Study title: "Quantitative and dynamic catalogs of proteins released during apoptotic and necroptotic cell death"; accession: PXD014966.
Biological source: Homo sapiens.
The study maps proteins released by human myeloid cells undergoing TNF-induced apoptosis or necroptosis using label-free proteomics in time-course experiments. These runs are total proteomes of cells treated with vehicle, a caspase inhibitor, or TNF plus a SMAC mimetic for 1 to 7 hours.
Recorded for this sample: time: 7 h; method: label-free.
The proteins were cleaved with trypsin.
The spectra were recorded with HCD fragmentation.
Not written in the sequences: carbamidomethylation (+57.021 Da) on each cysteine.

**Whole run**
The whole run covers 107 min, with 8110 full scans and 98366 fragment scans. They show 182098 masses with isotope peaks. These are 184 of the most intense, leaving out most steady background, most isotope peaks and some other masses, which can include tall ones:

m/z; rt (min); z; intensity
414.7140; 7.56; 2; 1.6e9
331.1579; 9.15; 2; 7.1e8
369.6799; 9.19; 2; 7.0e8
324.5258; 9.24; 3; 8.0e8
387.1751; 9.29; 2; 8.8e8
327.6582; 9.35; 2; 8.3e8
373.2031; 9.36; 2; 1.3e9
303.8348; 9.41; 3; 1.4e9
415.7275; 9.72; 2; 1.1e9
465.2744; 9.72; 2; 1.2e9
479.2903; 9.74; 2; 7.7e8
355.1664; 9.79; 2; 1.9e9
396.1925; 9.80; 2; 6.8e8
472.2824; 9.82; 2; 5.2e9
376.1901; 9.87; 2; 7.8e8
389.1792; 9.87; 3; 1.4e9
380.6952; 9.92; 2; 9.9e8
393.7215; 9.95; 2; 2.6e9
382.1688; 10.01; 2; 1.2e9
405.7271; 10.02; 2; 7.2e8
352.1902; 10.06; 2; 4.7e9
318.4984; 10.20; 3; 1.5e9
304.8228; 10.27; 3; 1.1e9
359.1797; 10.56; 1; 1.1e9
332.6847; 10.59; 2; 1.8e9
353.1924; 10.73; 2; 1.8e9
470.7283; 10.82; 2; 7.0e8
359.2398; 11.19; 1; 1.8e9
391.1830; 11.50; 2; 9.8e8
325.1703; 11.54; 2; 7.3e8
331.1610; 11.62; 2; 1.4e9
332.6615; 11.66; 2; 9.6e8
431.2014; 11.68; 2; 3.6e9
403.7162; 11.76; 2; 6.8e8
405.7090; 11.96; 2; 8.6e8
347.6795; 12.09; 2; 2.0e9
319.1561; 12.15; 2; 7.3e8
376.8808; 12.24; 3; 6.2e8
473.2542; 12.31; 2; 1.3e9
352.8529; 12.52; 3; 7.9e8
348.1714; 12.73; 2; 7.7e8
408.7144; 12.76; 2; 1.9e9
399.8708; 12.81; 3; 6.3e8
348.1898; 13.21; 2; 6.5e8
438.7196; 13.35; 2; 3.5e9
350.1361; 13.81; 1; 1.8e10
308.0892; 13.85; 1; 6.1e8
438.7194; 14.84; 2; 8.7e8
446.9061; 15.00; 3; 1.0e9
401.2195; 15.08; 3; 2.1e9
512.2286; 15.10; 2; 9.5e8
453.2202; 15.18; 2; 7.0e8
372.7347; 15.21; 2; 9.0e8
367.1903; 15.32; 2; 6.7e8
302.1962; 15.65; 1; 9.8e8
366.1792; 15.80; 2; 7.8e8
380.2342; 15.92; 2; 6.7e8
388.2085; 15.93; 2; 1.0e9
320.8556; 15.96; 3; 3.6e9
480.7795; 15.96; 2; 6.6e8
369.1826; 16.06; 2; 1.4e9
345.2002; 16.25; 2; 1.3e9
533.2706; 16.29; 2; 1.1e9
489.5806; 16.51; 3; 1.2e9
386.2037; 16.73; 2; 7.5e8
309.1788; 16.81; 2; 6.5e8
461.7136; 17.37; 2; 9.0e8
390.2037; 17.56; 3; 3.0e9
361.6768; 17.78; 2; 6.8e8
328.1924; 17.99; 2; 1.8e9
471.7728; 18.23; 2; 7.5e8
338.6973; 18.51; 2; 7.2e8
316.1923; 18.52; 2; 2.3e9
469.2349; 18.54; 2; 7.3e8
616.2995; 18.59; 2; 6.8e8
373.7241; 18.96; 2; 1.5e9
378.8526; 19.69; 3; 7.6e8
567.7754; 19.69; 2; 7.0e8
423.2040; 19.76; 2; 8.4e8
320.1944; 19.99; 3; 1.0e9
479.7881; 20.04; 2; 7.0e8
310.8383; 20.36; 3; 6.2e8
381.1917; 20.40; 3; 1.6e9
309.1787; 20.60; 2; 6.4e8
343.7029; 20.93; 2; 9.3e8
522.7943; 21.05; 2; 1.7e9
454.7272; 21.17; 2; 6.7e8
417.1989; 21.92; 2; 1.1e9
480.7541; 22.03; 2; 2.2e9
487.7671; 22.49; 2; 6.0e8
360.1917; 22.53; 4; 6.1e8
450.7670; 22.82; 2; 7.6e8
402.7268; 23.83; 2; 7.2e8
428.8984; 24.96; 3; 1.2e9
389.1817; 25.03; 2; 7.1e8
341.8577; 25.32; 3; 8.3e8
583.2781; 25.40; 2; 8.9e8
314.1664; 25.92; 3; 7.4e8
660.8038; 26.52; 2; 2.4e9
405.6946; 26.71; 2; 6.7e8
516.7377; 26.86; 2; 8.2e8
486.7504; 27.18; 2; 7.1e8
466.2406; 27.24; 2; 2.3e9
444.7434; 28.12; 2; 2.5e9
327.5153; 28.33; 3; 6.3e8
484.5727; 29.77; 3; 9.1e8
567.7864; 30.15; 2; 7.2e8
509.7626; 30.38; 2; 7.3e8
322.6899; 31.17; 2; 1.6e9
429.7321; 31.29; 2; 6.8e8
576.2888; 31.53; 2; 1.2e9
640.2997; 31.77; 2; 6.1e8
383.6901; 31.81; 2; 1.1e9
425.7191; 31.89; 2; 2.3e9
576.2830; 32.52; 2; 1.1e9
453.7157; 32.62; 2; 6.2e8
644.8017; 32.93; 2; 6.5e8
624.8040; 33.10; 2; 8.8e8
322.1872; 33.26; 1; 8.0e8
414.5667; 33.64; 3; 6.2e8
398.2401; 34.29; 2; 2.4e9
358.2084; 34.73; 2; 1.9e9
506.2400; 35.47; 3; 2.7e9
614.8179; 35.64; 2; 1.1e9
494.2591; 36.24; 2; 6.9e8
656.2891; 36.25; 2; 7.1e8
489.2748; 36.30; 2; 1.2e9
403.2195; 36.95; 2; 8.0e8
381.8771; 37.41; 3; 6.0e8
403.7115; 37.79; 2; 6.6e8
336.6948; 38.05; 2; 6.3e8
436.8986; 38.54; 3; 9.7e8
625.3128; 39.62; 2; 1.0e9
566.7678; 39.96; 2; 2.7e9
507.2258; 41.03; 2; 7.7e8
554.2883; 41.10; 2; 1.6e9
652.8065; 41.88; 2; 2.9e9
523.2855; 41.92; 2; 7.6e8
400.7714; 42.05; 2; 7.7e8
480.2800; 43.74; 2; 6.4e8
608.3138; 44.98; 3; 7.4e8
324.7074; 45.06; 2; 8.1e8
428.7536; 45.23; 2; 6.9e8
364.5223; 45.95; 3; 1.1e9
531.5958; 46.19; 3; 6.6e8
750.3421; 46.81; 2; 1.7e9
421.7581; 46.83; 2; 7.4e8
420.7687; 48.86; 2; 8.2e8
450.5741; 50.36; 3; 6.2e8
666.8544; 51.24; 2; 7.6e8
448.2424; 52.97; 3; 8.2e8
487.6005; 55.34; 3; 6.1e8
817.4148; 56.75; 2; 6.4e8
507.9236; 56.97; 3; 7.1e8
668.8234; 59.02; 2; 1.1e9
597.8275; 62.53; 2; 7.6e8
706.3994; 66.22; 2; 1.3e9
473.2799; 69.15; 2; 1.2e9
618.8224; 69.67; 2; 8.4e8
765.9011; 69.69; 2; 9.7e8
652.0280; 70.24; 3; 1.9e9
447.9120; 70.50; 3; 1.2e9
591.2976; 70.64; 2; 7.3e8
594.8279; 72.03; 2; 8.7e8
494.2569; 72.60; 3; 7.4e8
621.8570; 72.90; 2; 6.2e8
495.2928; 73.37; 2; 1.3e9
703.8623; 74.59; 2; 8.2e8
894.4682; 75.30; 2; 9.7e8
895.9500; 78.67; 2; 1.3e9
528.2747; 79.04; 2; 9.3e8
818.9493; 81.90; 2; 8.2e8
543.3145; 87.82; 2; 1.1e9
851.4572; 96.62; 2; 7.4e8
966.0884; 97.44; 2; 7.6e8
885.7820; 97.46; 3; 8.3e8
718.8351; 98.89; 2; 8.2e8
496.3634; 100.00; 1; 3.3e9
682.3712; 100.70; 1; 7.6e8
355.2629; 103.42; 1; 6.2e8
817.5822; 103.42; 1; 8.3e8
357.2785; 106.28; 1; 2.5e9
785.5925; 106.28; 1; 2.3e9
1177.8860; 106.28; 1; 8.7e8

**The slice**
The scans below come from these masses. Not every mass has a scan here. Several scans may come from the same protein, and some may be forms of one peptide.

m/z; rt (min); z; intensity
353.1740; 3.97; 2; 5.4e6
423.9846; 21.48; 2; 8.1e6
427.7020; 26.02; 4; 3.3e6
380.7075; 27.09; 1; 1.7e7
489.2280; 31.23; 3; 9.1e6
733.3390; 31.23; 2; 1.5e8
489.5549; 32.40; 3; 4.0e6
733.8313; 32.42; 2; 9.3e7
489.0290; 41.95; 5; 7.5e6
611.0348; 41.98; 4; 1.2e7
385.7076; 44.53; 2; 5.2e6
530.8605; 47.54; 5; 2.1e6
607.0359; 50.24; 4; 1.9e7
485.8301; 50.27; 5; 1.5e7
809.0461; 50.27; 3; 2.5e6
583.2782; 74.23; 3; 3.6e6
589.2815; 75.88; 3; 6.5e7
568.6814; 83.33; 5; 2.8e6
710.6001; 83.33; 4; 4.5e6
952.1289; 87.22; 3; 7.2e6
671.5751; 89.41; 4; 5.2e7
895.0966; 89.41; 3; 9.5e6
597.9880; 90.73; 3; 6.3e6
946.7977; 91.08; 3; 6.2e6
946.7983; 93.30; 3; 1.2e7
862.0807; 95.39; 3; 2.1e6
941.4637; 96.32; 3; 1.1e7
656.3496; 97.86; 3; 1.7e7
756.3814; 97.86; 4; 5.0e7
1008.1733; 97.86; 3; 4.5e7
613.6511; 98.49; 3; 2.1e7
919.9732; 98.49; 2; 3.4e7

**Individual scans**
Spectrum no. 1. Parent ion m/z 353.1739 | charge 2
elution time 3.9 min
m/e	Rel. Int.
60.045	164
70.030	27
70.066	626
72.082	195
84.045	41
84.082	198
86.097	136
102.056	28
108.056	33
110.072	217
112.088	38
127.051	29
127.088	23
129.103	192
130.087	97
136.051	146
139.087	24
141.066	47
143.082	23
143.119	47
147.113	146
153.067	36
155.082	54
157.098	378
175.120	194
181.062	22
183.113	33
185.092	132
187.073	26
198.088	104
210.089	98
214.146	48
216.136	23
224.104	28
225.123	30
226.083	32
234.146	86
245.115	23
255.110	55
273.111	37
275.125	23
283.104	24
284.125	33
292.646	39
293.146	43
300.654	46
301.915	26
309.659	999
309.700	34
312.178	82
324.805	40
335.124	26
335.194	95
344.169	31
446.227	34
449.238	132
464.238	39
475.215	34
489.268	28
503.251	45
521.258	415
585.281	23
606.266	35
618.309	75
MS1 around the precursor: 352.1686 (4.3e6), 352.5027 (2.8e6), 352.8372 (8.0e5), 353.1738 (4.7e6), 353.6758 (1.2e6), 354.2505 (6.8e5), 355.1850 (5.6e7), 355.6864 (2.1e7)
Peak labels: y1 = 147.113 | y2 = 234.146 | y3 = 335.194 | y4 = 464.238 | y5 = 521.258 | y6 = 618.309 | y6++ = 309.659 | b2 = 185.092 | y1-H2O = 129.103 | y1-NH3 = 130.087 | y2-H2O = 216.136 | y4-H2O = 446.227 | y5-H2O = 503.251 | y6-H2O++ = 300.654 | b3-H2O = 224.104 | a1 = 60.045 | a2 = 157.098 | p-H2O++ = 344.169 | int PG-CO = 127.088 | int PG = 155.082 | int GE = 187.073 | int PGE = 284.125 | Imm-P = 70.066 | Imm-E-H2O = 84.045 | Imm-K-NH3 = 84.082 | Imm-E = 102.056
Interpretation: SPGETSK
Probability correct: 0.99

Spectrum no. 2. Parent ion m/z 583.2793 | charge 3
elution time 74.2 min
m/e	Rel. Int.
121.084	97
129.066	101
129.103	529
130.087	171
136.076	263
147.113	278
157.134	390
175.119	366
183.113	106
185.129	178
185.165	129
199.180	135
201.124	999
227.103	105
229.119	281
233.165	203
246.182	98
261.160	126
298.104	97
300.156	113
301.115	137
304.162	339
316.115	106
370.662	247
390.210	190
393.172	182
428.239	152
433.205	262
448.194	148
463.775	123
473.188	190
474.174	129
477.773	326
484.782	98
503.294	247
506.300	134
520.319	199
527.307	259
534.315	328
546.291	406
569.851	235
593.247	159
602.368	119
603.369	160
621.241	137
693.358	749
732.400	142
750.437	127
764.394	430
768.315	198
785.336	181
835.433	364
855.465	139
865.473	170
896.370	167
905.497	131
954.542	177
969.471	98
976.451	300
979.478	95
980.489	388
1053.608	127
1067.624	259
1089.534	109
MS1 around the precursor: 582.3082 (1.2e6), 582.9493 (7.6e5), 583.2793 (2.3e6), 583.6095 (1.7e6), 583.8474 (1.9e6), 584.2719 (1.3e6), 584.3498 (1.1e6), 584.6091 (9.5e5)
Peak labels: y1 = 175.119 | y2 = 304.162 | y3 = 433.205 | y4 = 546.291 | y5 = 693.358 | y6 = 764.394 | y7 = 835.433 | b6 = 785.336 | b6++ = 393.172 | b4-H2O = 473.188 | b4-NH3 = 474.174 | b5-NH3 = 621.241 | b6-NH3 = 768.315 | b7-NH3 = 896.370 | b7-H2O++ = 448.194
Interpretation: QQD(-h2o)HFFQAAFLEER
Probability correct: 0.85

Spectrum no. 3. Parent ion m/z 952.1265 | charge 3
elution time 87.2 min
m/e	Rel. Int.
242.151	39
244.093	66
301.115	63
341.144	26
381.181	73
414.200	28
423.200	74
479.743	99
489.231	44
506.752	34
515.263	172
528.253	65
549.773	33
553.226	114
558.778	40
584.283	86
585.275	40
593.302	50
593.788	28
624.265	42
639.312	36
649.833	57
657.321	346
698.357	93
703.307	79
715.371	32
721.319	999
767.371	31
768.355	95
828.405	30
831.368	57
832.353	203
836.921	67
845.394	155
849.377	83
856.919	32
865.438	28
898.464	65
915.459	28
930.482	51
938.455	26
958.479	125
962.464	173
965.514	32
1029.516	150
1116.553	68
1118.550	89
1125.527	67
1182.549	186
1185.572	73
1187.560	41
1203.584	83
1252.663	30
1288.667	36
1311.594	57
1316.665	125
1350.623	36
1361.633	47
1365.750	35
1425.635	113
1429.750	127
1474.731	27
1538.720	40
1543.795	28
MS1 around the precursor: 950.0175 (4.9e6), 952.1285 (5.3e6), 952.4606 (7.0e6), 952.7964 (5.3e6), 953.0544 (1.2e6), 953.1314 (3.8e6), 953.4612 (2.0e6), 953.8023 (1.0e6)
Peak labels: y3 = 381.181 | y5 = 553.226 | y6 = 624.265 | y7 = 721.319 | y8 = 849.377 | y9 = 962.464 | y10 = 1125.527 | y11 = 1182.549 | y12 = 1311.594 | y13 = 1425.635 | y14 = 1538.720 | b4 = 528.253 | b5 = 585.275 | b6 = 698.357 | b7 = 845.394 | b7++ = 423.200 | b8 = 958.479 | b8++ = 479.743 | b9 = 1029.516 | b9++ = 515.263 | b10 = 1116.553 | b10++ = 558.778 | b11 = 1203.584 | b12 = 1316.665 | b13 = 1429.750 | b14 = 1543.795 | b15++ = 836.921 | b16++ = 865.438 | y5-CH4SO = 489.231 | y7-CH4SO = 657.321 | y7-H2O = 703.307 | y8-H2O = 831.368 | y8-NH3 = 832.353 | y9-CH4SO = 898.464 | y11-CH4SO = 1118.550 | y13-CH4SO = 1361.633 | b7-H2O++ = 414.200 | b9-CH4SO = 965.514 | b9-NH3++ = 506.752 | b10-H2O++ = 549.773 | b11-H2O = 1185.572 | b12-CH4SO = 1252.663 | b12-H2O++ = 649.833 | b13-CH4SO = 1365.750 | b15-NH3++ = 828.405 | b16-NH3++ = 856.919 | b17-NH3++ = 938.455 | a8 = 930.482 | a12 = 1288.667 | int LQ = 242.151 | int NE = 244.093 | int NEG = 301.115 | int PAGD = 341.144
Interpretation: NRQEGLM(ox)IASSLLNEGYLQPAGDM(ox)SK
Probability correct: 0.99

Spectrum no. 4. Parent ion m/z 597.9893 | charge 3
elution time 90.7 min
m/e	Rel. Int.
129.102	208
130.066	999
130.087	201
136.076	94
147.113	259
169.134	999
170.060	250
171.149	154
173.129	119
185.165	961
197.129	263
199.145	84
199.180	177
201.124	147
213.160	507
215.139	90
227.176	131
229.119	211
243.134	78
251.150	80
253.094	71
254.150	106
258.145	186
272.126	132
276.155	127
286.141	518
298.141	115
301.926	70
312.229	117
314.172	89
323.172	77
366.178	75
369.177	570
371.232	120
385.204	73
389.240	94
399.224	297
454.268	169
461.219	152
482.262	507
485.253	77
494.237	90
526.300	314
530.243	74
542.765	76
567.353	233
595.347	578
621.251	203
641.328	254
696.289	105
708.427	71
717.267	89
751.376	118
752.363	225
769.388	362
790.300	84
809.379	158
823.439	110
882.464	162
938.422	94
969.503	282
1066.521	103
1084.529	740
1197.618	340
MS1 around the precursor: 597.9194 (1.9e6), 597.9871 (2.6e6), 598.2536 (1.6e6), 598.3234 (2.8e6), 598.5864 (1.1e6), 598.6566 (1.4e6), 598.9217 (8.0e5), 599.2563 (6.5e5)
Peak labels: y1 = 147.113 | y2 = 276.155 | y3 = 389.240 | y4 = 526.300 | y5 = 641.328 | y6 = 769.388 | y7 = 882.464 | y8 = 969.503 | y8++ = 485.253 | y9 = 1084.529 | y9++ = 542.765 | y10 = 1197.618 | b2 = 197.129 | b3 = 254.150 | b4 = 369.177 | b5 = 482.262 | b6 = 595.347 | b7 = 708.427 | y1-H2O = 129.102 | y1-NH3 = 130.087 | y2-H2O = 258.145 | y2-NH3++ = 130.066 | y3-H2O = 371.232 | y6-H2O = 751.376 | y6-NH3 = 752.363 | y9-H2O = 1066.521 | a2 = 169.134 | a5 = 454.268 | a6 = 567.353 | int SL-CO = 173.129 | int LL-CO = 199.180 | int SL = 201.124 | int IE-CO = 215.139 | int LL = 227.176 | int DL = 229.119 | int IE = 243.134 | int HI = 251.150 | int DH = 253.094 | int VGD = 272.126 | int GDL = 286.141 | int DHI = 366.178 | int GDLL = 399.224 | int LQDH = 494.237
Interpretation: PVGDLLIDSLQDHIEK
Probability correct: 0.90
Lower-ranked matches: PVGDLLIDSLQDHLEK, probability 0.10
Mass alone cannot separate the I and L versions.

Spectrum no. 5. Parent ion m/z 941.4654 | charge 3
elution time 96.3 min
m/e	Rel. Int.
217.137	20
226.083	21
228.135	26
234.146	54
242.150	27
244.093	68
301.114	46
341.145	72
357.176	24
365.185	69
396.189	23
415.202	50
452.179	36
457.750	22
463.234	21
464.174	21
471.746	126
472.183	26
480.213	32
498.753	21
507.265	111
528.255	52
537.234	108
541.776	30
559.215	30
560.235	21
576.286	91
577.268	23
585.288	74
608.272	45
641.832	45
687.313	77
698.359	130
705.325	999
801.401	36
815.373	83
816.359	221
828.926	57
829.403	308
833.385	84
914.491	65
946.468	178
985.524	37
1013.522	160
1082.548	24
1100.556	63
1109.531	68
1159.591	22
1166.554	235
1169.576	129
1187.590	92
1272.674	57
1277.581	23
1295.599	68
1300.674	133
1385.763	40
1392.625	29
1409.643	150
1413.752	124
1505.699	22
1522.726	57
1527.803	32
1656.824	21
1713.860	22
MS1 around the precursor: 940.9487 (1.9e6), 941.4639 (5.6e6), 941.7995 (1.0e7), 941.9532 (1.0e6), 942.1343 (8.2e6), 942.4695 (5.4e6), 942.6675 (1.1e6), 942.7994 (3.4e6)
Peak labels: y2 = 234.146 | y3 = 365.185 | y4 = 480.213 | y5 = 537.234 | y6 = 608.272 | y7 = 705.325 | y8 = 833.385 | y9 = 946.468 | y10 = 1109.531 | y11 = 1166.554 | y12 = 1295.599 | y13 = 1409.643 | y14 = 1522.726 | b4 = 528.255 | b6 = 698.359 | b7 = 829.403 | b7++ = 415.202 | b8++ = 471.746 | b9 = 1013.522 | b9++ = 507.265 | b10 = 1100.556 | b11 = 1187.590 | b12 = 1300.674 | b13 = 1413.752 | b14 = 1527.803 | b15++ = 828.926 | b16 = 1713.860 | y7-H2O = 687.313 | y8-H2O = 815.373 | y8-NH3 = 816.359 | y12-H2O = 1277.581 | y13-NH3 = 1392.625 | y14-NH3 = 1505.699 | b8-NH3++ = 463.234 | b9-NH3++ = 498.753 | b10-H2O = 1082.548 | b10-H2O++ = 541.776 | b11-H2O = 1169.576 | b11-H2O++ = 585.288 | b12-H2O++ = 641.832 | a7 = 801.401 | a9 = 985.524 | a11 = 1159.591 | a12 = 1272.674 | a13 = 1385.763 | int NE-H2O = 226.083 | int LN = 228.135 | int LQ = 242.150 | int NE = 244.093 | int NEG = 301.114 | int PAGD = 341.145 | int LNE = 357.176 | int PAGDMS = 559.215
Interpretation: NRQEGLMIASSLLNEGYLQPAGDMSK
Probability correct: 0.99

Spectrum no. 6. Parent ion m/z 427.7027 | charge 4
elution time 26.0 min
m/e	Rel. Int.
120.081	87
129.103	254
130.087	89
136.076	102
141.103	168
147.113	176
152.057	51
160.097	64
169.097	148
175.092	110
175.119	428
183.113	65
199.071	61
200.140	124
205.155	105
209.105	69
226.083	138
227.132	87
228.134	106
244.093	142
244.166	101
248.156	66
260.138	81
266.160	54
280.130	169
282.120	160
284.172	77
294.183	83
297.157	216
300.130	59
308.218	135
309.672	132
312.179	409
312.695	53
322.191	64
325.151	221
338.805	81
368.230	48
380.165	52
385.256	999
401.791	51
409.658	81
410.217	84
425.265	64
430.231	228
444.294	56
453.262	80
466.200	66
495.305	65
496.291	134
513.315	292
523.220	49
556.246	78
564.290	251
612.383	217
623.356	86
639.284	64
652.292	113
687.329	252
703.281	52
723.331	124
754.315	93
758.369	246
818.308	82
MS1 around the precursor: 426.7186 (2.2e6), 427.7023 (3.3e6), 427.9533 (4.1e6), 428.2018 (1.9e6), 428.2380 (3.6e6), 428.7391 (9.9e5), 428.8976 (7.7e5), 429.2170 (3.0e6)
Peak labels: y1 = 175.119 | y2 = 312.179 | y4 = 556.246 | y5 = 703.281 | y6 = 818.308 | y6++ = 409.658 | y7++ = 466.200 | y8++ = 523.220 | b3 = 322.191 | b6 = 564.290 | y5-CH4SO = 639.284 | y6-CH4SO = 754.315
Interpretation: LAHGGQVNLDM(ox)EDHR
Probability correct: 0.99

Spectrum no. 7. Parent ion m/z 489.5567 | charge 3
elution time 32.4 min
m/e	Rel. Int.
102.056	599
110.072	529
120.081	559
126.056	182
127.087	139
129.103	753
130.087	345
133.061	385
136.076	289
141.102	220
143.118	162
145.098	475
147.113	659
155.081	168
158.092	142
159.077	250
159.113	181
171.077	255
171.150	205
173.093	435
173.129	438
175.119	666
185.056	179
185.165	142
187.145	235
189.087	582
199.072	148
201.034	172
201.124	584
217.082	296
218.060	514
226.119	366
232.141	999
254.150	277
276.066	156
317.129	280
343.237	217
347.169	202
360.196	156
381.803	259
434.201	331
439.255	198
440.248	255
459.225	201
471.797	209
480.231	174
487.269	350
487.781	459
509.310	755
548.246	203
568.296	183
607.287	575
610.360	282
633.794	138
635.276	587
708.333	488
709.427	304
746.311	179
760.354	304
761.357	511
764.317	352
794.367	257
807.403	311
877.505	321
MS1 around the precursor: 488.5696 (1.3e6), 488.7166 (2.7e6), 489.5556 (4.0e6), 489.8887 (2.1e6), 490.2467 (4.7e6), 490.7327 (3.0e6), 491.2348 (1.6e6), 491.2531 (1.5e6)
Peak labels: y1 = 175.119 | y2 = 232.141 | y3 = 347.169 | y4 = 434.201 | y5 = 548.246 | y6 = 635.276 | y7 = 764.317 | b2 = 218.060 | b3 = 317.129 | y1-NH3 = 158.092 | y7-H2O = 746.311 | Imm-E = 102.056
Interpretation: GCVVTSVESNSN(deam)GR
Probability correct: 0.99

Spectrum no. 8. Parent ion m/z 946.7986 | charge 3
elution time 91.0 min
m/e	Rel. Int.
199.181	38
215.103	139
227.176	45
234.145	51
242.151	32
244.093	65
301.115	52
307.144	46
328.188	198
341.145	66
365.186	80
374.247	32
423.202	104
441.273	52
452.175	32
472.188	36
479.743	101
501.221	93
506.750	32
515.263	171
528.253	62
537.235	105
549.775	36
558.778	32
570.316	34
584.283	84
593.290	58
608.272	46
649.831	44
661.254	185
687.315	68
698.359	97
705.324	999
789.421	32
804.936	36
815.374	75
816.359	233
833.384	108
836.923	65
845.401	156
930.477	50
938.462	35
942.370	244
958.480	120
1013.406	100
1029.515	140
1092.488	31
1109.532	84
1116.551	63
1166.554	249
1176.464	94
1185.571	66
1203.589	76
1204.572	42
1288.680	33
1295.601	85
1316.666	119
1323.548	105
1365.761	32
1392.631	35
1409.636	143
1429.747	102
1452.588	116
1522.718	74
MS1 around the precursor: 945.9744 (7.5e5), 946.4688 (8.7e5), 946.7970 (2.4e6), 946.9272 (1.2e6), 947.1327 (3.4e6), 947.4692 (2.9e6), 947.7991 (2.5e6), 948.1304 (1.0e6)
Relative to scan 3, the neutral mass is about 15.98 Da lighter. Recurring here: scan 3's b9, b9++, b10, b10++, b11, b12, b13 and b15++. Shifted by that mass: scan 3's y5 to 537.235, y6 to 608.272, y7 to 705.324, y8 to 833.384, y10 to 1109.532.
Peak labels: y2 = 234.145 | y3 = 365.186 | y5 = 537.235 | y6 = 608.272 | y7 = 705.324 | y8 = 833.384 | y10 = 1109.532 | y11 = 1166.554 | y12 = 1295.601 | y13 = 1409.636 | y14 = 1522.718 | b4 = 528.253 | b6 = 698.359 | b7 = 845.401 | b7++ = 423.202 | b8 = 958.480 | b8++ = 479.743 | b9 = 1029.515 | b9++ = 515.263 | b10 = 1116.551 | b10++ = 558.778 | b11 = 1203.589 | b12 = 1316.666 | b13 = 1429.747 | b15++ = 836.923 | y7-H2O = 687.315 | y8-H2O = 815.374 | y8-NH3 = 816.359 | b9-NH3++ = 506.750 | b10-H2O++ = 549.775 | b11-H2O = 1185.571 | b11-H2O++ = 593.290 | b12-H2O++ = 649.831 | int LL-CO = 199.181 | int LL = 227.176 | int LQ = 242.151 | int NE = 244.093 | int NEG = 301.115 | int PAGD = 341.145 | int PAGDM = 472.188
Interpretation: NRQEGLM(ox)IASSLLNEGYLQPAGDMSK
Probability correct: 0.99

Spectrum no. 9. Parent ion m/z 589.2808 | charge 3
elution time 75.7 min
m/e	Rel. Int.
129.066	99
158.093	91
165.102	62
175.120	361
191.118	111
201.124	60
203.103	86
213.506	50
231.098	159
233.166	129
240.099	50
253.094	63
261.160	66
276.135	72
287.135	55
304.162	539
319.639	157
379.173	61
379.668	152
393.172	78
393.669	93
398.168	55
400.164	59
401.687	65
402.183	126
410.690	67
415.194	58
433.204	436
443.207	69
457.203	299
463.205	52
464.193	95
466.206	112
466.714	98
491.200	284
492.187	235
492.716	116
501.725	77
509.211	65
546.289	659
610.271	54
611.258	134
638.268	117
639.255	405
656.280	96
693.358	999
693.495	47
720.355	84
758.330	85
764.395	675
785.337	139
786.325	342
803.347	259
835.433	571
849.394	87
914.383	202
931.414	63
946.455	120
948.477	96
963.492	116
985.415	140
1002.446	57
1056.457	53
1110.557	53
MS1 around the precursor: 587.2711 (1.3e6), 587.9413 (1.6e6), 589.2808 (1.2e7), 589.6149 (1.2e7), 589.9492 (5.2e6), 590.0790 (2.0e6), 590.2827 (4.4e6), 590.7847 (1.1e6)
Relative to scan 2, the neutral mass is about 18.00 Da heavier. Shared peaks include scan 2's y1, y2, y3, y4, y5, y6 and y7. Moved by the same mass: that scan's b6 to 803.347.
Peak labels: y1 = 175.120 | y2 = 304.162 | y3 = 433.204 | y4 = 546.289 | y5 = 693.358 | y6 = 764.395 | y7 = 835.433 | y8 = 963.492 | y9 = 1110.557 | b4 = 509.211 | b5 = 656.280 | b6 = 803.347 | b7 = 931.414 | b7++ = 466.206 | b8 = 1002.446 | b8++ = 501.725 | y1-NH3 = 158.093 | y2-NH3 = 287.135 | y3-H2O = 415.194 | y8-NH3 = 946.455 | b2-NH3 = 240.099 | b4-H2O = 491.200 | b4-NH3 = 492.187 | b5-H2O = 638.268 | b5-NH3 = 639.255 | b5-H2O++ = 319.639 | b6-H2O = 785.337 | b6-NH3 = 786.325 | b6-H2O++ = 393.172 | b7-NH3 = 914.383 | b7-H2O++ = 457.203 | b8-NH3 = 985.415 | b8-H2O++ = 492.716 | b9-NH3 = 1056.457 | int FL-CO = 233.166 | int DH = 253.094 | int FL = 261.160 | int FQ = 276.135 | int DHF = 400.164
Interpretation: QQDHFFQAAFLEER
Probability correct: 0.99

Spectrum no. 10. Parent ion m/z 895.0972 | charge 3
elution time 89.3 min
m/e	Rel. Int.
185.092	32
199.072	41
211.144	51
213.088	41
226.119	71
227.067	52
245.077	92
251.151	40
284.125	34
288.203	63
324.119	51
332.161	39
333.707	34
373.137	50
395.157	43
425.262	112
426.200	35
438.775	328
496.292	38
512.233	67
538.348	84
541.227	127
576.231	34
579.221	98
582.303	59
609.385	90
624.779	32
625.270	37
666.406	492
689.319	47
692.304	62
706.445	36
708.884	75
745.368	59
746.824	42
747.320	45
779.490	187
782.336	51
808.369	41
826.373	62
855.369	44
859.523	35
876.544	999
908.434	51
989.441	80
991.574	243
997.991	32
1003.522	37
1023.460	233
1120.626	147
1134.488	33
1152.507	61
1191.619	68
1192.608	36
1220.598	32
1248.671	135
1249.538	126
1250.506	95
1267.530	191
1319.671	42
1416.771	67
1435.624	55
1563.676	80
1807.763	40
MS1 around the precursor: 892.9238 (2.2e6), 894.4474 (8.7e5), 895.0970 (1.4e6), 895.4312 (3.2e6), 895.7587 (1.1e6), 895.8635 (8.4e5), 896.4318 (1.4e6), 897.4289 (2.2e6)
Peak labels: y2 = 288.203 | y3 = 425.262 | y4 = 538.348 | y5 = 609.385 | y6 = 666.406 | y6++ = 333.707 | y7 = 779.490 | y8 = 876.544 | y8++ = 438.775 | y9 = 991.574 | y9++ = 496.292 | y12 = 1248.671 | y14 = 1416.771 | y14++ = 708.884 | y18++ = 997.991 | b2 = 245.077 | b5 = 576.231 | b6 = 689.319 | b7 = 826.373 | b8 = 989.441 | b9 = 1152.507 | b10 = 1267.530 | b12 = 1435.624 | b13++ = 746.824 | b14 = 1563.676 | b14++ = 782.336 | b16 = 1807.763 | y8-NH3 = 859.523 | b2-H2O = 227.067 | b3-H2O = 324.119 | b4-H2O = 395.157 | b7-H2O = 808.369 | b9-H2O = 1134.488 | int DP-CO = 185.092 | int PL = 211.144 | int DP = 213.088 | int PAG = 226.119 | int LH = 251.151 | int DPA = 284.125 | int PAY = 332.161 | int GAED = 373.137 | int PAGAE = 426.200 | int PAGAED = 541.227 | int HYYD = 579.221 | int PAYLH = 582.303 | int PAYLHY = 745.368 | b13++ isotope = 747.320
Interpretation: EDPAYLHYYDPAGAEDPLGAIHLR
Probability correct: 0.99

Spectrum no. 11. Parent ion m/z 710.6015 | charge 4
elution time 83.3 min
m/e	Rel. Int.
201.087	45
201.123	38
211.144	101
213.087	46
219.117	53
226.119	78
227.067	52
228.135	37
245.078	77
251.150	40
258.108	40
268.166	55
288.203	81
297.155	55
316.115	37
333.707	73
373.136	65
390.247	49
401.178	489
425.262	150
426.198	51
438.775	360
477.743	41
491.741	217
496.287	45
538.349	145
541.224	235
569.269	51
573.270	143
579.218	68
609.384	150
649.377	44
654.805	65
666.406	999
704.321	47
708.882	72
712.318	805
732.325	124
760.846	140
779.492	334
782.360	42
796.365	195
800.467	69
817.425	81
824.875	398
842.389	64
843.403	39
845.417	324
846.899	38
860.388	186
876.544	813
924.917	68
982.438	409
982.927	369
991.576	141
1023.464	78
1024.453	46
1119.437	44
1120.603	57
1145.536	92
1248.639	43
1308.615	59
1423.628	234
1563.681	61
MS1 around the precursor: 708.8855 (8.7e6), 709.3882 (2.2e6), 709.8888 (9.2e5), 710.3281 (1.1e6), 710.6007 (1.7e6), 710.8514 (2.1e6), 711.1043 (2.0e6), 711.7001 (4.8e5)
Against scan 10, the neutral mass is about 156.11 Da heavier. Recurring here: that scan's y6, y6++, y7, y8, y8++, y9, y9++ and y14++. Shifted by that mass: that scan's b2 to 401.178 (b3 here), b5 to 732.325 (b6 here), b6 to 845.417 (b7 here), b8 to 1145.536 (b9 here), b9 to 1308.615 (b10 here).
Peak labels: y2 = 288.203 | y3 = 425.262 | y4 = 538.349 | y5 = 609.384 | y6 = 666.406 | y6++ = 333.707 | y7 = 779.492 | y7++ = 390.247 | y8 = 876.544 | y8++ = 438.775 | y9 = 991.576 | y9++ = 496.287 | y10 = 1120.603 | y14++ = 708.882 | b3 = 401.178 | b5 = 569.269 | b6 = 732.325 | b7 = 845.417 | b8++ = 491.741 | b9 = 1145.536 | b9++ = 573.270 | b10 = 1308.615 | b10++ = 654.805 | b11 = 1423.628 | b11++ = 712.318 | b12++ = 760.846 | b13++ = 796.365 | b14++ = 824.875 | b15++ = 860.388 | b16++ = 924.917 | b17++ = 982.438 | y6-NH3 = 649.377 | a7 = 817.425 | int AE = 201.087 | int PL = 211.144 | int DP = 213.087 | int PAG = 226.119 | int ED-H2O = 227.067 | int ED = 245.078 | int LH = 251.150 | int GAE = 258.108 | int PLG = 268.166 | int PAGA = 297.155 | int AED = 316.115 | int GAED = 373.136 | int PAGAE = 426.198 | int PAGAED = 541.224 | int HYYD = 579.218
Interpretation: REDPAYLHYYDPAGAEDPLGAIHLR
Probability correct: 0.99

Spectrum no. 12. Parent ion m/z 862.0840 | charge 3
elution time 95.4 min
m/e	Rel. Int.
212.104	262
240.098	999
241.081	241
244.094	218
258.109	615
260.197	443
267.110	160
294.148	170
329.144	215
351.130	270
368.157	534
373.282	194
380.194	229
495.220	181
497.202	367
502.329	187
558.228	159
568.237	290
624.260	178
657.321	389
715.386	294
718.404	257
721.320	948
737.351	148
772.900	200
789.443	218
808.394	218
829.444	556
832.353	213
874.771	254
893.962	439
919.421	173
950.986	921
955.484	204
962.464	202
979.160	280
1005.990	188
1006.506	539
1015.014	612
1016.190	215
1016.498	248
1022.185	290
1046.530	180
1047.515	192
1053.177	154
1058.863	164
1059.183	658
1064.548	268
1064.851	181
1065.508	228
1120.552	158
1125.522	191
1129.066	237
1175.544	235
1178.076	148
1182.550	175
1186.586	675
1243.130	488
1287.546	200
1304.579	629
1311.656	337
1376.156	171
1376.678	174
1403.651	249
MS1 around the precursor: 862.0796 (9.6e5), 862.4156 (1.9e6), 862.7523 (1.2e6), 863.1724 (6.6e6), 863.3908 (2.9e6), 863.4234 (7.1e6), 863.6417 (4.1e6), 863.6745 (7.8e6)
Relative to scan 3, this peptide measures about 270.13 Da lighter. The peaks in common include scan 3's y7, y9, y10 and y11. Moved by the same mass: scan 3's b12 to 1046.530 (b10 here).
Peak labels: y7 = 721.320 | y9 = 962.464 | y10 = 1125.522 | y11 = 1182.550 | b2 = 258.109 | b10 = 1046.530 | y7-CH4SO = 657.321 | y8-NH3 = 832.353 | b2-H2O = 240.098 | b2-NH3 = 241.081 | b5-NH3 = 558.228 | int AGD = 244.094
Interpretation: QEGLM(ox)IASSLLNEGYLQPAGDM(ox)SK
Probability correct: 0.90

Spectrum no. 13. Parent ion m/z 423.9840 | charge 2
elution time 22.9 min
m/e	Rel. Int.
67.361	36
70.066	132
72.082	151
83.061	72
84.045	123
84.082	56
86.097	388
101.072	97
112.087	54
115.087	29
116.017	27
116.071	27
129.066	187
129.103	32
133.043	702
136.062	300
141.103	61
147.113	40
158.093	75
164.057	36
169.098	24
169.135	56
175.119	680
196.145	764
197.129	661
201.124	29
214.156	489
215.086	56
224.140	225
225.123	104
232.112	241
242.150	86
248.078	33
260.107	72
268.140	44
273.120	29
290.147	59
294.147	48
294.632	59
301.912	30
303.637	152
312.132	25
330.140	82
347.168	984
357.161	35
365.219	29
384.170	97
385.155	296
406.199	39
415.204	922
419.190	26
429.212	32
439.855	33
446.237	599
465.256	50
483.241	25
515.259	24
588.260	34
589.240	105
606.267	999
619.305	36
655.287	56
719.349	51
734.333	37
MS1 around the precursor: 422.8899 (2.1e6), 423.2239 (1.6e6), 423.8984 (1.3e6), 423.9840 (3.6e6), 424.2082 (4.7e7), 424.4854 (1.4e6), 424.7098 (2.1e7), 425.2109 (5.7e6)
Peak labels: no assignments
Interpretation: no peptide assigned

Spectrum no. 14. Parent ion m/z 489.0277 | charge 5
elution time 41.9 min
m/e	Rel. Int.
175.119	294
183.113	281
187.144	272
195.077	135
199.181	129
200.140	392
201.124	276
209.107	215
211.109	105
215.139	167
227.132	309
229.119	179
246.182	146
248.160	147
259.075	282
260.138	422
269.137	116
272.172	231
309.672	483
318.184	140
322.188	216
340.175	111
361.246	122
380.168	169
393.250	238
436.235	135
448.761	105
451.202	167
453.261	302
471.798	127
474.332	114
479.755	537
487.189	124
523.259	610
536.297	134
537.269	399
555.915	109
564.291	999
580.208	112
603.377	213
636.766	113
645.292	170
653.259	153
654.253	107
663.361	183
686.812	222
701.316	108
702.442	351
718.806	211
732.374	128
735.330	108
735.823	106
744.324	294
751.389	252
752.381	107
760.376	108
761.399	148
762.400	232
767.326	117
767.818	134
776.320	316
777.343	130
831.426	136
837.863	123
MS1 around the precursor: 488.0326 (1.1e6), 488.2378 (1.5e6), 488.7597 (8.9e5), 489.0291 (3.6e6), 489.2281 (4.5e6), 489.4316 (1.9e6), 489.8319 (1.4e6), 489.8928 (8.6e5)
Relative to scan 6, the neutral mass is about 733.32 Da heavier. The peaks in common include that scan's b3 and b6. Shifted by that mass, divided by the ion's charge: scan 6's y6++ to 776.320 (y12++ here).
Peak labels: y2 = 246.182 | y3 = 393.250 | y8++ = 523.259 | y10++ = 645.292 | y11++ = 718.806 | y12++ = 776.320 | b3 = 322.188 | b5 = 436.235 | b6 = 564.291 | b7 = 663.361 | y6-NH3 = 735.330 | y11-CH4SO++ = 686.812 | y12-CH4SO++ = 744.324 | y12-H2O++ = 767.326 | y12-NH3++ = 767.818 | b8-NH3 = 760.376 | a6 = 536.297 | int HGGQ = 380.168
Interpretation: LAHGGQVNLDM(ox)EDHRDEDFVK
Probability correct: 0.99

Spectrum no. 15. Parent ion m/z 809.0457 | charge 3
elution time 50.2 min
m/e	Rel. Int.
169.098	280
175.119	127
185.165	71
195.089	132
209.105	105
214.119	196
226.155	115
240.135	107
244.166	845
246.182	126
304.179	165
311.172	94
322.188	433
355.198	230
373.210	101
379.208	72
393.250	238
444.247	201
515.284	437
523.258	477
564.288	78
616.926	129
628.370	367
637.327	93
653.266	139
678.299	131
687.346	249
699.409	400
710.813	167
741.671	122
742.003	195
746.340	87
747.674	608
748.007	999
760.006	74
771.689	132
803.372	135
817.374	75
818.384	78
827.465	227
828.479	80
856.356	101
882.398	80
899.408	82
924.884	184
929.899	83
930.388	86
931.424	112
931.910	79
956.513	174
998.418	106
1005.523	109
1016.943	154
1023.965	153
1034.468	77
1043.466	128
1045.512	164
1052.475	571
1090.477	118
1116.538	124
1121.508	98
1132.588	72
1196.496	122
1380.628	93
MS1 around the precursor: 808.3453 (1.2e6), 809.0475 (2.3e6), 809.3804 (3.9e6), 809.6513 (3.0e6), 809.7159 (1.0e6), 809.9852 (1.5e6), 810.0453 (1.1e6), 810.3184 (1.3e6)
Relative to scan 14, the neutral mass is about 15.99 Da lighter. Recurring here: scan 14's b3, b6, y2, y3 and y8++. Shifted by that mass, divided by the ion's charge: scan 14's y11++ to 710.813.
Peak labels: y2 = 246.182 | y3 = 393.250 | y5 = 637.327 | y8 = 1045.512 | y8++ = 523.258 | y11++ = 710.813 | y15++ = 931.424 | y17++ = 1023.965 | y18++ = 1052.475 | y19+++ = 747.674 | b3 = 322.188 | b4 = 379.208 | b6 = 564.288 | b10 = 1005.523 | b13 = 1380.628 | b18++ = 1016.943 | b19++ = 1090.477 | y18-H2O++ = 1043.466 | b3-H2O = 304.179 | p-NH3+++ = 803.372 | y19+++ isotope = 748.007
Interpretation: LAHGGQVNLDMEDHRDEDFVK
Probability correct: 0.90

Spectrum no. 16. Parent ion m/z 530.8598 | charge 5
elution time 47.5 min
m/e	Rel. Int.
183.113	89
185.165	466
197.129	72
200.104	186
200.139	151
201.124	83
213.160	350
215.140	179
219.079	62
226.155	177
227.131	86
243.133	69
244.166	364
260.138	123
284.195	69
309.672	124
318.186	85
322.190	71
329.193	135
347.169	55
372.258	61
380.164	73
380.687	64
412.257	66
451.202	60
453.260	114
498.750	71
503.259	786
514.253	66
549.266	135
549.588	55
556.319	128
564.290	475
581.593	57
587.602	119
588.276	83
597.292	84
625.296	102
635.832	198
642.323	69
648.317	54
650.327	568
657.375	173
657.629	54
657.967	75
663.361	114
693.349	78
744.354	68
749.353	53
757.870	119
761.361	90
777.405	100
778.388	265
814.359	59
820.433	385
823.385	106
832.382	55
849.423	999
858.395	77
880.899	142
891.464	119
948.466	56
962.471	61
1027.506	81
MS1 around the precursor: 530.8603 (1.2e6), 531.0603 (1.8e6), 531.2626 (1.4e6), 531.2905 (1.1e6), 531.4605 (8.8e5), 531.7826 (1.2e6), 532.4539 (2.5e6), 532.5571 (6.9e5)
Compared with scan 15, the neutral mass is about 225.15 Da heavier. Shared peaks include scan 15's b3 and b6. Shifted by that mass, divided by the ion's charge: scan 15's y8++ to 635.832 (y10++ here), y11++ to 823.385 (y13++ here).
Peak labels: y2 = 244.166 | y3 = 372.258 | y10++ = 635.832 | y11++ = 693.349 | y12++ = 757.870 | y13++ = 823.385 | y13+++ = 549.266 | y14++ = 880.899 | y14+++ = 587.602 | y15+++ = 625.296 | b3 = 322.190 | b6 = 564.290 | b7 = 663.361 | b8 = 777.405 | b10++ = 503.259 | y2-H2O = 226.155 | y12-NH3++ = 749.353 | b8-NH3++ = 380.687
Interpretation: LAHGGQVNLDMEDHRDEDFVKPK
Probability correct: 0.99

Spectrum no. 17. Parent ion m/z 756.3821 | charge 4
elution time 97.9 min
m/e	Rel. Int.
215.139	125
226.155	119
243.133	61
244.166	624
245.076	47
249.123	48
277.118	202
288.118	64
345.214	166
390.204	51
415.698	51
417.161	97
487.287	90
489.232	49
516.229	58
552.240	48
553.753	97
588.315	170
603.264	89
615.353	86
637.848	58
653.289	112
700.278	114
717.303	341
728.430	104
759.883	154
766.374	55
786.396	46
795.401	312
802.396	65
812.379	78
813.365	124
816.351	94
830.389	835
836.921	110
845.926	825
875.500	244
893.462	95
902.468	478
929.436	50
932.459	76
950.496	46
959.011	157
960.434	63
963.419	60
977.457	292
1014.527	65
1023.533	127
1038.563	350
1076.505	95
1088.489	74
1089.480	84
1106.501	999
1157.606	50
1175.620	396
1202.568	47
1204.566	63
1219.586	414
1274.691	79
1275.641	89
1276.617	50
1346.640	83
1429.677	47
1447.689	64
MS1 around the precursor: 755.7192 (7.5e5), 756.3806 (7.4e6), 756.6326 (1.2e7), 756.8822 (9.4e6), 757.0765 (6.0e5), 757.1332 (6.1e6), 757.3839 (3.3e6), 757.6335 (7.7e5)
Peak labels: y2 = 244.166 | y3 = 345.214 | y5 = 487.287 | y7 = 728.430 | y8 = 875.500 | y9 = 1038.563 | y10 = 1175.620 | y10++ = 588.315 | y11 = 1274.691 | y11++ = 637.848 | y13++ = 759.883 | y14++ = 795.401 | y15++ = 845.926 | y16++ = 902.468 | y17++ = 959.011 | y18++ = 1023.533 | b5 = 603.264 | b6 = 717.303 | b7 = 830.389 | b7++ = 415.698 | b8 = 977.457 | b8++ = 489.232 | b9 = 1106.501 | b9++ = 553.753 | b10 = 1219.586 | y2-H2O = 226.155 | y10-H2O = 1157.606 | y14-H2O++ = 786.396 | y15-H2O++ = 836.921 | y17-NH3++ = 950.496 | y18-H2O++ = 1014.527 | b6-NH3 = 700.278 | b7-H2O = 812.379 | b7-NH3 = 813.365 | b8-NH3 = 960.434 | b9-H2O = 1088.489 | b9-NH3 = 1089.480 | b10-NH3 = 1202.568 | a7 = 802.396 | int IT = 215.139 | int EI = 243.133 | int DE = 245.076 | int FE-CO = 249.123 | int FE = 277.118 | int TAD = 288.118 | int LFE = 390.204 | int TADE = 417.161
Interpretation: KSEEENLFEIITADEVHYFLQAATPK
Probability correct: 0.99

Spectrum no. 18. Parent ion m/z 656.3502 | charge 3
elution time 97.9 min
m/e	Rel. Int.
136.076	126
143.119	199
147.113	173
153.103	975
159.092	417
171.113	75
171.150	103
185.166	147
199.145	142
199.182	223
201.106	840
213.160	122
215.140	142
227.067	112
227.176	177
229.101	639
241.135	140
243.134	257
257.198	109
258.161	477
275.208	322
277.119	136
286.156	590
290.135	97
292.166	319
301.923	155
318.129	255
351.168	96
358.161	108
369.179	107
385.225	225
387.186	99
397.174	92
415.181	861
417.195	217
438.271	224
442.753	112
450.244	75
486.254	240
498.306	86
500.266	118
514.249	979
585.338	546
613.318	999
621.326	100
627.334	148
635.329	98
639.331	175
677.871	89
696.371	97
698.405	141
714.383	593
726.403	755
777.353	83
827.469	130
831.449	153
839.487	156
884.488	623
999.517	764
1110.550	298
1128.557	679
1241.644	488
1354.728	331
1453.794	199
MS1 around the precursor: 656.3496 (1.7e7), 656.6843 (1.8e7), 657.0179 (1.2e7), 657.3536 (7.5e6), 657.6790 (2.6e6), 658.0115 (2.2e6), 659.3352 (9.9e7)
Peak labels: y1 = 147.113 | y2 = 275.208 | y3 = 438.271 | y4 = 585.338 | y5 = 714.383 | y6 = 827.469 | y7 = 884.488 | y7++ = 442.753 | y8 = 999.517 | y8++ = 500.266 | y9 = 1128.557 | y10 = 1241.644 | y10++ = 621.326 | y11 = 1354.728 | y11++ = 677.871 | y12 = 1453.794 | b2 = 229.101 | b3 = 415.181 | b4 = 514.249 | b5 = 613.318 | b6 = 726.403 | b7 = 839.487 | y2-H2O = 257.198 | y5-H2O = 696.371 | y9-H2O = 1110.550 | b3-H2O = 397.174 | a2 = 201.106 | a3 = 387.186 | a4 = 486.254 | a6 = 698.405 | int GI-CO = 143.119 | int GI = 171.113 | int VV-CO = 171.150 | int VL-CO = 185.166 | int VV = 199.145 | int LL-CO = 199.182 | int VL = 213.160 | int LE-CO = 215.140 | int LL = 227.176 | int LE = 243.134 | int WV-CO = 258.161 | int EF = 277.119 | int WV = 286.156 | int MW-CO = 290.135 | int YK = 292.166 | int MW = 318.129 | int LED = 358.161 | int WVV = 385.225 | int MWV = 417.195 | int WVVL = 498.306 | Imm-Y = 136.076 | Imm-W = 159.092
Interpretation: PMWVVLLEDGIEFYKK
Probability correct: 0.99

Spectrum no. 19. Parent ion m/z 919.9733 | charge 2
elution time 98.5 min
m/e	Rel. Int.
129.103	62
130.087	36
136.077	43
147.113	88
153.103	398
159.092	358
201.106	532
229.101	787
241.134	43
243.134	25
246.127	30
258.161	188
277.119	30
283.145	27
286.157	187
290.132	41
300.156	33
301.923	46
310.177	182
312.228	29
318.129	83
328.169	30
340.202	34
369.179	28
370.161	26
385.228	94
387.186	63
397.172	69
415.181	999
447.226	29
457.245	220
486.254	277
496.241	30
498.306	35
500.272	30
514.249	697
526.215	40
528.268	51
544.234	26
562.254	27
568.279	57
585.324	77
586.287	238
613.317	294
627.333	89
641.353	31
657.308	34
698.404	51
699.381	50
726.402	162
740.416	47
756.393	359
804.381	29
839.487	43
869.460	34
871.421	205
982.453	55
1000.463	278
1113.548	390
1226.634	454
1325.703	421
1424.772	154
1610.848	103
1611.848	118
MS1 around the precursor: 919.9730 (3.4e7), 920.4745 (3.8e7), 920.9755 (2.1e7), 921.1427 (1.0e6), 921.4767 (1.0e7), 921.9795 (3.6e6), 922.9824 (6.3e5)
Relative to scan 18, this peptide measures about 128.10 Da lighter. The peaks in common include scan 18's b2, b3, b4, b5, b6, b7 and y1. Moved by the same mass: that scan's y3 to 310.177 (y2 here), y4 to 457.245 (y3 here), y5 to 586.287 (y4 here), y7 to 756.393 (y6 here), y8 to 871.421 (y7 here).
Peak labels: y1 = 147.113 | y2 = 310.177 | y3 = 457.245 | y4 = 586.287 | y6 = 756.393 | y7 = 871.421 | y8 = 1000.463 | y9 = 1113.548 | y10 = 1226.634 | y11 = 1325.703 | y12 = 1424.772 | y13 = 1610.848 | b2 = 229.101 | b3 = 415.181 | b4 = 514.249 | b5 = 613.317 | b6 = 726.402 | b7 = 839.487 | y1-H2O = 129.103 | y1-NH3 = 130.087 | y4-H2O = 568.279 | y8-H2O = 982.453 | b3-H2O = 397.172 | b4-H2O = 496.241 | a2 = 201.106 | a3 = 387.186 | a4 = 486.254 | a5 = 585.324 | a6 = 698.404 | int LE = 243.134 | int WV-CO = 258.161 | int EF = 277.119 | int WV = 286.157 | int MW-CO = 290.132 | int GIE = 300.156 | int VVL = 312.228 | int MW = 318.129 | int GIEF = 447.226 | int WVVL = 498.306 | Imm-Y = 136.077 | Imm-W = 159.092 | y13 isotope = 1611.848
Interpretation: PMWVVLLEDGIEFYK
Probability correct: 0.99

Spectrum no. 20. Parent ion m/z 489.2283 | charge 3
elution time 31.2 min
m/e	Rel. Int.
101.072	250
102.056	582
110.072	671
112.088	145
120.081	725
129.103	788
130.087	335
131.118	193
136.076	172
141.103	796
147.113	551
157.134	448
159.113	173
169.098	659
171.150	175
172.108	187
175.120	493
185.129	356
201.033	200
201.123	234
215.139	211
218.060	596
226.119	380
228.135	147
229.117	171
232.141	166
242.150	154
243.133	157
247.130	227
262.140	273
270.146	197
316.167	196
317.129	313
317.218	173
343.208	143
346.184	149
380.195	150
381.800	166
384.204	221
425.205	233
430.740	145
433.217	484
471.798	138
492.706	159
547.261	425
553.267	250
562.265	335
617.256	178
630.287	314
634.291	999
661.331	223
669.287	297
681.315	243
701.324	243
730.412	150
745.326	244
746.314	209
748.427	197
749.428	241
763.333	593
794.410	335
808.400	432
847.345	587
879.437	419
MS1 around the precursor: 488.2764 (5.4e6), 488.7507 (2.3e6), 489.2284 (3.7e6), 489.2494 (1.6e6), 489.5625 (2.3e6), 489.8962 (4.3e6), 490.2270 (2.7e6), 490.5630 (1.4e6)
Against scan 7, the neutral mass is about 0.99 Da lighter. Shared peaks include scan 7's b2, b3, y1 and y2. Moved by the same mass: scan 7's y3 to 346.184, y4 to 433.217, y5 to 547.261, y6 to 634.291, y7 to 763.333.
Peak labels: y1 = 175.120 | y2 = 232.141 | y3 = 346.184 | y4 = 433.217 | y5 = 547.261 | y6 = 634.291 | y7 = 763.333 | b2 = 218.060 | b3 = 317.129 | y7-H2O = 745.326 | y7-NH3 = 746.314 | Imm-E = 102.056 | Imm-R-NH3 = 112.088
Interpretation: GCVVTSVESNSNGR
Probability correct: 0.99

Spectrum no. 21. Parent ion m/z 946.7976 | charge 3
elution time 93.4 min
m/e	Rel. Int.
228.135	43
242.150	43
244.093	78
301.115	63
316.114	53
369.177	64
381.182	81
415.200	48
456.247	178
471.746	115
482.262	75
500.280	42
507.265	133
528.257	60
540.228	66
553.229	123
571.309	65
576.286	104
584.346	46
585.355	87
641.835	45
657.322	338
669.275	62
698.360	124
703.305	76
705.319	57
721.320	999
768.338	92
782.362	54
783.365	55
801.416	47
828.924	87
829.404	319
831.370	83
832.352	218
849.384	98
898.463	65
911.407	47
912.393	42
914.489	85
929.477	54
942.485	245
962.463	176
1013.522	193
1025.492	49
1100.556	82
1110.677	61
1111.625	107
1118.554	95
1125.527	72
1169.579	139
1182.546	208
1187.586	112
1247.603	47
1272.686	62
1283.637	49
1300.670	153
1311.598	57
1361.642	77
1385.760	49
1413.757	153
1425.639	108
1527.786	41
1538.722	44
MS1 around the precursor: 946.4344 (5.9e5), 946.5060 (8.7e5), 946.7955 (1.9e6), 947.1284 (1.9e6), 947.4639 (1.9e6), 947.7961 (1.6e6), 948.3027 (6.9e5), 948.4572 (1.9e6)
Compared with scan 3, this peptide measures about 15.99 Da lighter. Shared peaks include that scan's y7, y8, y9, y10, y11, y12, y13 and y14. Shifted by that mass, divided by the ion's charge: scan 3's b7 to 829.404, b7++ to 415.200, b8 to 942.485, b8++ to 471.746, b9 to 1013.522.
Peak labels: y3 = 381.182 | y5 = 553.229 | y7 = 721.320 | y8 = 849.384 | y9 = 962.463 | y10 = 1125.527 | y11 = 1182.546 | y12 = 1311.598 | y13 = 1425.639 | y14 = 1538.722 | b4 = 528.257 | b6 = 698.360 | b7 = 829.404 | b7++ = 415.200 | b8 = 942.485 | b8++ = 471.746 | b9 = 1013.522 | b9++ = 507.265 | b10 = 1100.556 | b11 = 1187.586 | b12 = 1300.670 | b13 = 1413.757 | b14 = 1527.786 | b15++ = 828.924 | y7-CH4SO = 657.322 | y7-H2O = 703.305 | y8-H2O = 831.370 | y8-NH3 = 832.352 | y9-CH4SO = 898.463 | y13-CH4SO = 1361.642 | y21-H2O++ = 1118.554 | b11-H2O = 1169.579 | b12-NH3 = 1283.637 | b12-H2O++ = 641.835 | a8 = 914.489 | a13 = 1385.760 | int LN = 228.135 | int LQ = 242.150 | int NE = 244.093 | int NEG = 301.115
Interpretation: NRQEGLMIASSLLNEGYLQPAGDM(ox)SK
Probability correct: 0.99

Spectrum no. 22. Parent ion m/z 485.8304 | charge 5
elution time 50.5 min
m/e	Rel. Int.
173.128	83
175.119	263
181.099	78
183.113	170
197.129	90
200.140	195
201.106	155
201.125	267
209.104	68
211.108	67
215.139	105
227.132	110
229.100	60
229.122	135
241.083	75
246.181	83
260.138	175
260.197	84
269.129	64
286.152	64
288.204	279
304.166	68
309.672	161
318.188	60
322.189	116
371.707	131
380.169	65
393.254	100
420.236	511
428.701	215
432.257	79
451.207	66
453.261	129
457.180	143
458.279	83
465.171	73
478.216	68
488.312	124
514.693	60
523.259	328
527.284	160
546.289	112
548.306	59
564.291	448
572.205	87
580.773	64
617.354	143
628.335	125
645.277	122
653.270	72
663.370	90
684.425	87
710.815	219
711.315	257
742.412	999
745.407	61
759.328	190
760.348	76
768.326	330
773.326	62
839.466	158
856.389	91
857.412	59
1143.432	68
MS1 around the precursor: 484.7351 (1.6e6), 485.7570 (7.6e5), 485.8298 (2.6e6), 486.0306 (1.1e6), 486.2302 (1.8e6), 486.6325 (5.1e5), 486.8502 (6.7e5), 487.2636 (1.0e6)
Same neutral mass as scan 15, in a different charge state and at about the same time. Recurring here: scan 15's b3, b6, y2, y3, y8++ and y11++.
Peak labels: y2 = 246.181 | y3 = 393.254 | y3++ = 197.129 | y8++ = 523.259 | y9++ = 580.773 | y11++ = 710.815 | y12++ = 768.326 | b3 = 322.189 | b6 = 564.291 | b7 = 663.370 | b20+++ = 760.348 | y12-H2O++ = 759.328 | b6-H2O = 546.289 | int HGGQ = 380.169 | y11++ isotope = 711.315
Interpretation: LAHGGQVNLDMEDHRDEDFVK
Probability correct: 0.99

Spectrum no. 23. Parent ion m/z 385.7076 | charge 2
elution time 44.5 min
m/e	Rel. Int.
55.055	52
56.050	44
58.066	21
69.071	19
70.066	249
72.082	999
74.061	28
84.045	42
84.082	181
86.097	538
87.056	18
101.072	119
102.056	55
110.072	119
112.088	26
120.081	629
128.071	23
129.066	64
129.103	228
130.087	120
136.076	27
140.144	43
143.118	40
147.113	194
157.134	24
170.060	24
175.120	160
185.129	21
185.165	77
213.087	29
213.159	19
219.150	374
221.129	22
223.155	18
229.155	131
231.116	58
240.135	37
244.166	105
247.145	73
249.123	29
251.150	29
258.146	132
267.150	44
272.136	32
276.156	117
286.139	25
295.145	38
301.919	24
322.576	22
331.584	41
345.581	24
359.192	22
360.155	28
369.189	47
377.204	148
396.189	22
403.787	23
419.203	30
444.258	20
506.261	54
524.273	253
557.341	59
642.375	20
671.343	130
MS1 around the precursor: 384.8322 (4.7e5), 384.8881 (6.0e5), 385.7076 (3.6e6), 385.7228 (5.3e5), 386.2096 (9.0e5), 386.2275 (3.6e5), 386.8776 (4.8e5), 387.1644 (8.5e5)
Peak labels: no assignments
Interpretation: no confident match

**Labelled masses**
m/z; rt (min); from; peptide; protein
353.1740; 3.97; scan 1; SPGETSK; NSFL1C
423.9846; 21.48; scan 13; unassigned; -
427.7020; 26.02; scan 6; LAHGGQVNLDM(ox)EDHR; NSFL1C
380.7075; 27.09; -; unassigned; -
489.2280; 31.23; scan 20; GCVVTSVESNSNGR; PLEK
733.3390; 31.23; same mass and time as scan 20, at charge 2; GCVVTSVESNSNGR; PLEK
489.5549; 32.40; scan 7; GCVVTSVESNSN(deam)GR; PLEK
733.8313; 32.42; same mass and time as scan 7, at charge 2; GCVVTSVESNSN(deam)GR; PLEK
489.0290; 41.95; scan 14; LAHGGQVNLDM(ox)EDHRDEDFVK; NSFL1C
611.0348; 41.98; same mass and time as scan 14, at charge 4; LAHGGQVNLDM(ox)EDHRDEDFVK; NSFL1C
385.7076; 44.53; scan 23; unassigned; -
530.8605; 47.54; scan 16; LAHGGQVNLDMEDHRDEDFVKPK; NSFL1C
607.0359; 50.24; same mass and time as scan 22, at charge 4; LAHGGQVNLDMEDHRDEDFVK; NSFL1C
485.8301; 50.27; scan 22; LAHGGQVNLDMEDHRDEDFVK; NSFL1C
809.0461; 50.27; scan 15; LAHGGQVNLDMEDHRDEDFVK; NSFL1C
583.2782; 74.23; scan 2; QQD(-h2o)HFFQAAFLEER; PLEK
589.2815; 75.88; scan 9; QQDHFFQAAFLEER; PLEK
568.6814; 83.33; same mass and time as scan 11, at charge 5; REDPAYLHYYDPAGAEDPLGAIHLR; PLEK
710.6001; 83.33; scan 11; REDPAYLHYYDPAGAEDPLGAIHLR; PLEK
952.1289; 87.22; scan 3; NRQEGLM(ox)IASSLLNEGYLQPAGDM(ox)SK; PLEK
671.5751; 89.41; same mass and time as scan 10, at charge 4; EDPAYLHYYDPAGAEDPLGAIHLR; PLEK
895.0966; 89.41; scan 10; EDPAYLHYYDPAGAEDPLGAIHLR; PLEK
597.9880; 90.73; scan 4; PVGDLLIDSLQDHIEK; UTRN (or a close relative)
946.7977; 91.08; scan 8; NRQEGLM(ox)IASSLLNEGYLQPAGDMSK; PLEK
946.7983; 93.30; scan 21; NRQEGLMIASSLLNEGYLQPAGDM(ox)SK; PLEK
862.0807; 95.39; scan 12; QEGLM(ox)IASSLLNEGYLQPAGDM(ox)SK; PLEK
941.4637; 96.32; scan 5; NRQEGLMIASSLLNEGYLQPAGDMSK; PLEK
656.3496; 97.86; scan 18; PMWVVLLEDGIEFYKK; PLEK
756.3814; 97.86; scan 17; KSEEENLFEIITADEVHYFLQAATPK; PLEK
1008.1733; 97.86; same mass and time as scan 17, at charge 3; KSEEENLFEIITADEVHYFLQAATPK; PLEK
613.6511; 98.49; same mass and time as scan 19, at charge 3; PMWVVLLEDGIEFYK; PLEK
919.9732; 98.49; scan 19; PMWVVLLEDGIEFYK; PLEK

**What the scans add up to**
- Scans 1, 6, 14, 15, 16 and 22: 4 peptides of NSFL1 cofactor p47 (NSFL1C, Q9UNZ2). These scans cover residues 140-146 and 225-247 of its 370 residues.
- Scans 2, 3, 5, 7, 8, 9, 10, 11, 12, 17, 18, 19, 20 and 21: 9 peptides of Pleckstrin (PLEK, P08567). These scans cover residues 23-38, 76-89, 173-198 and 269-333 of its 350 residues.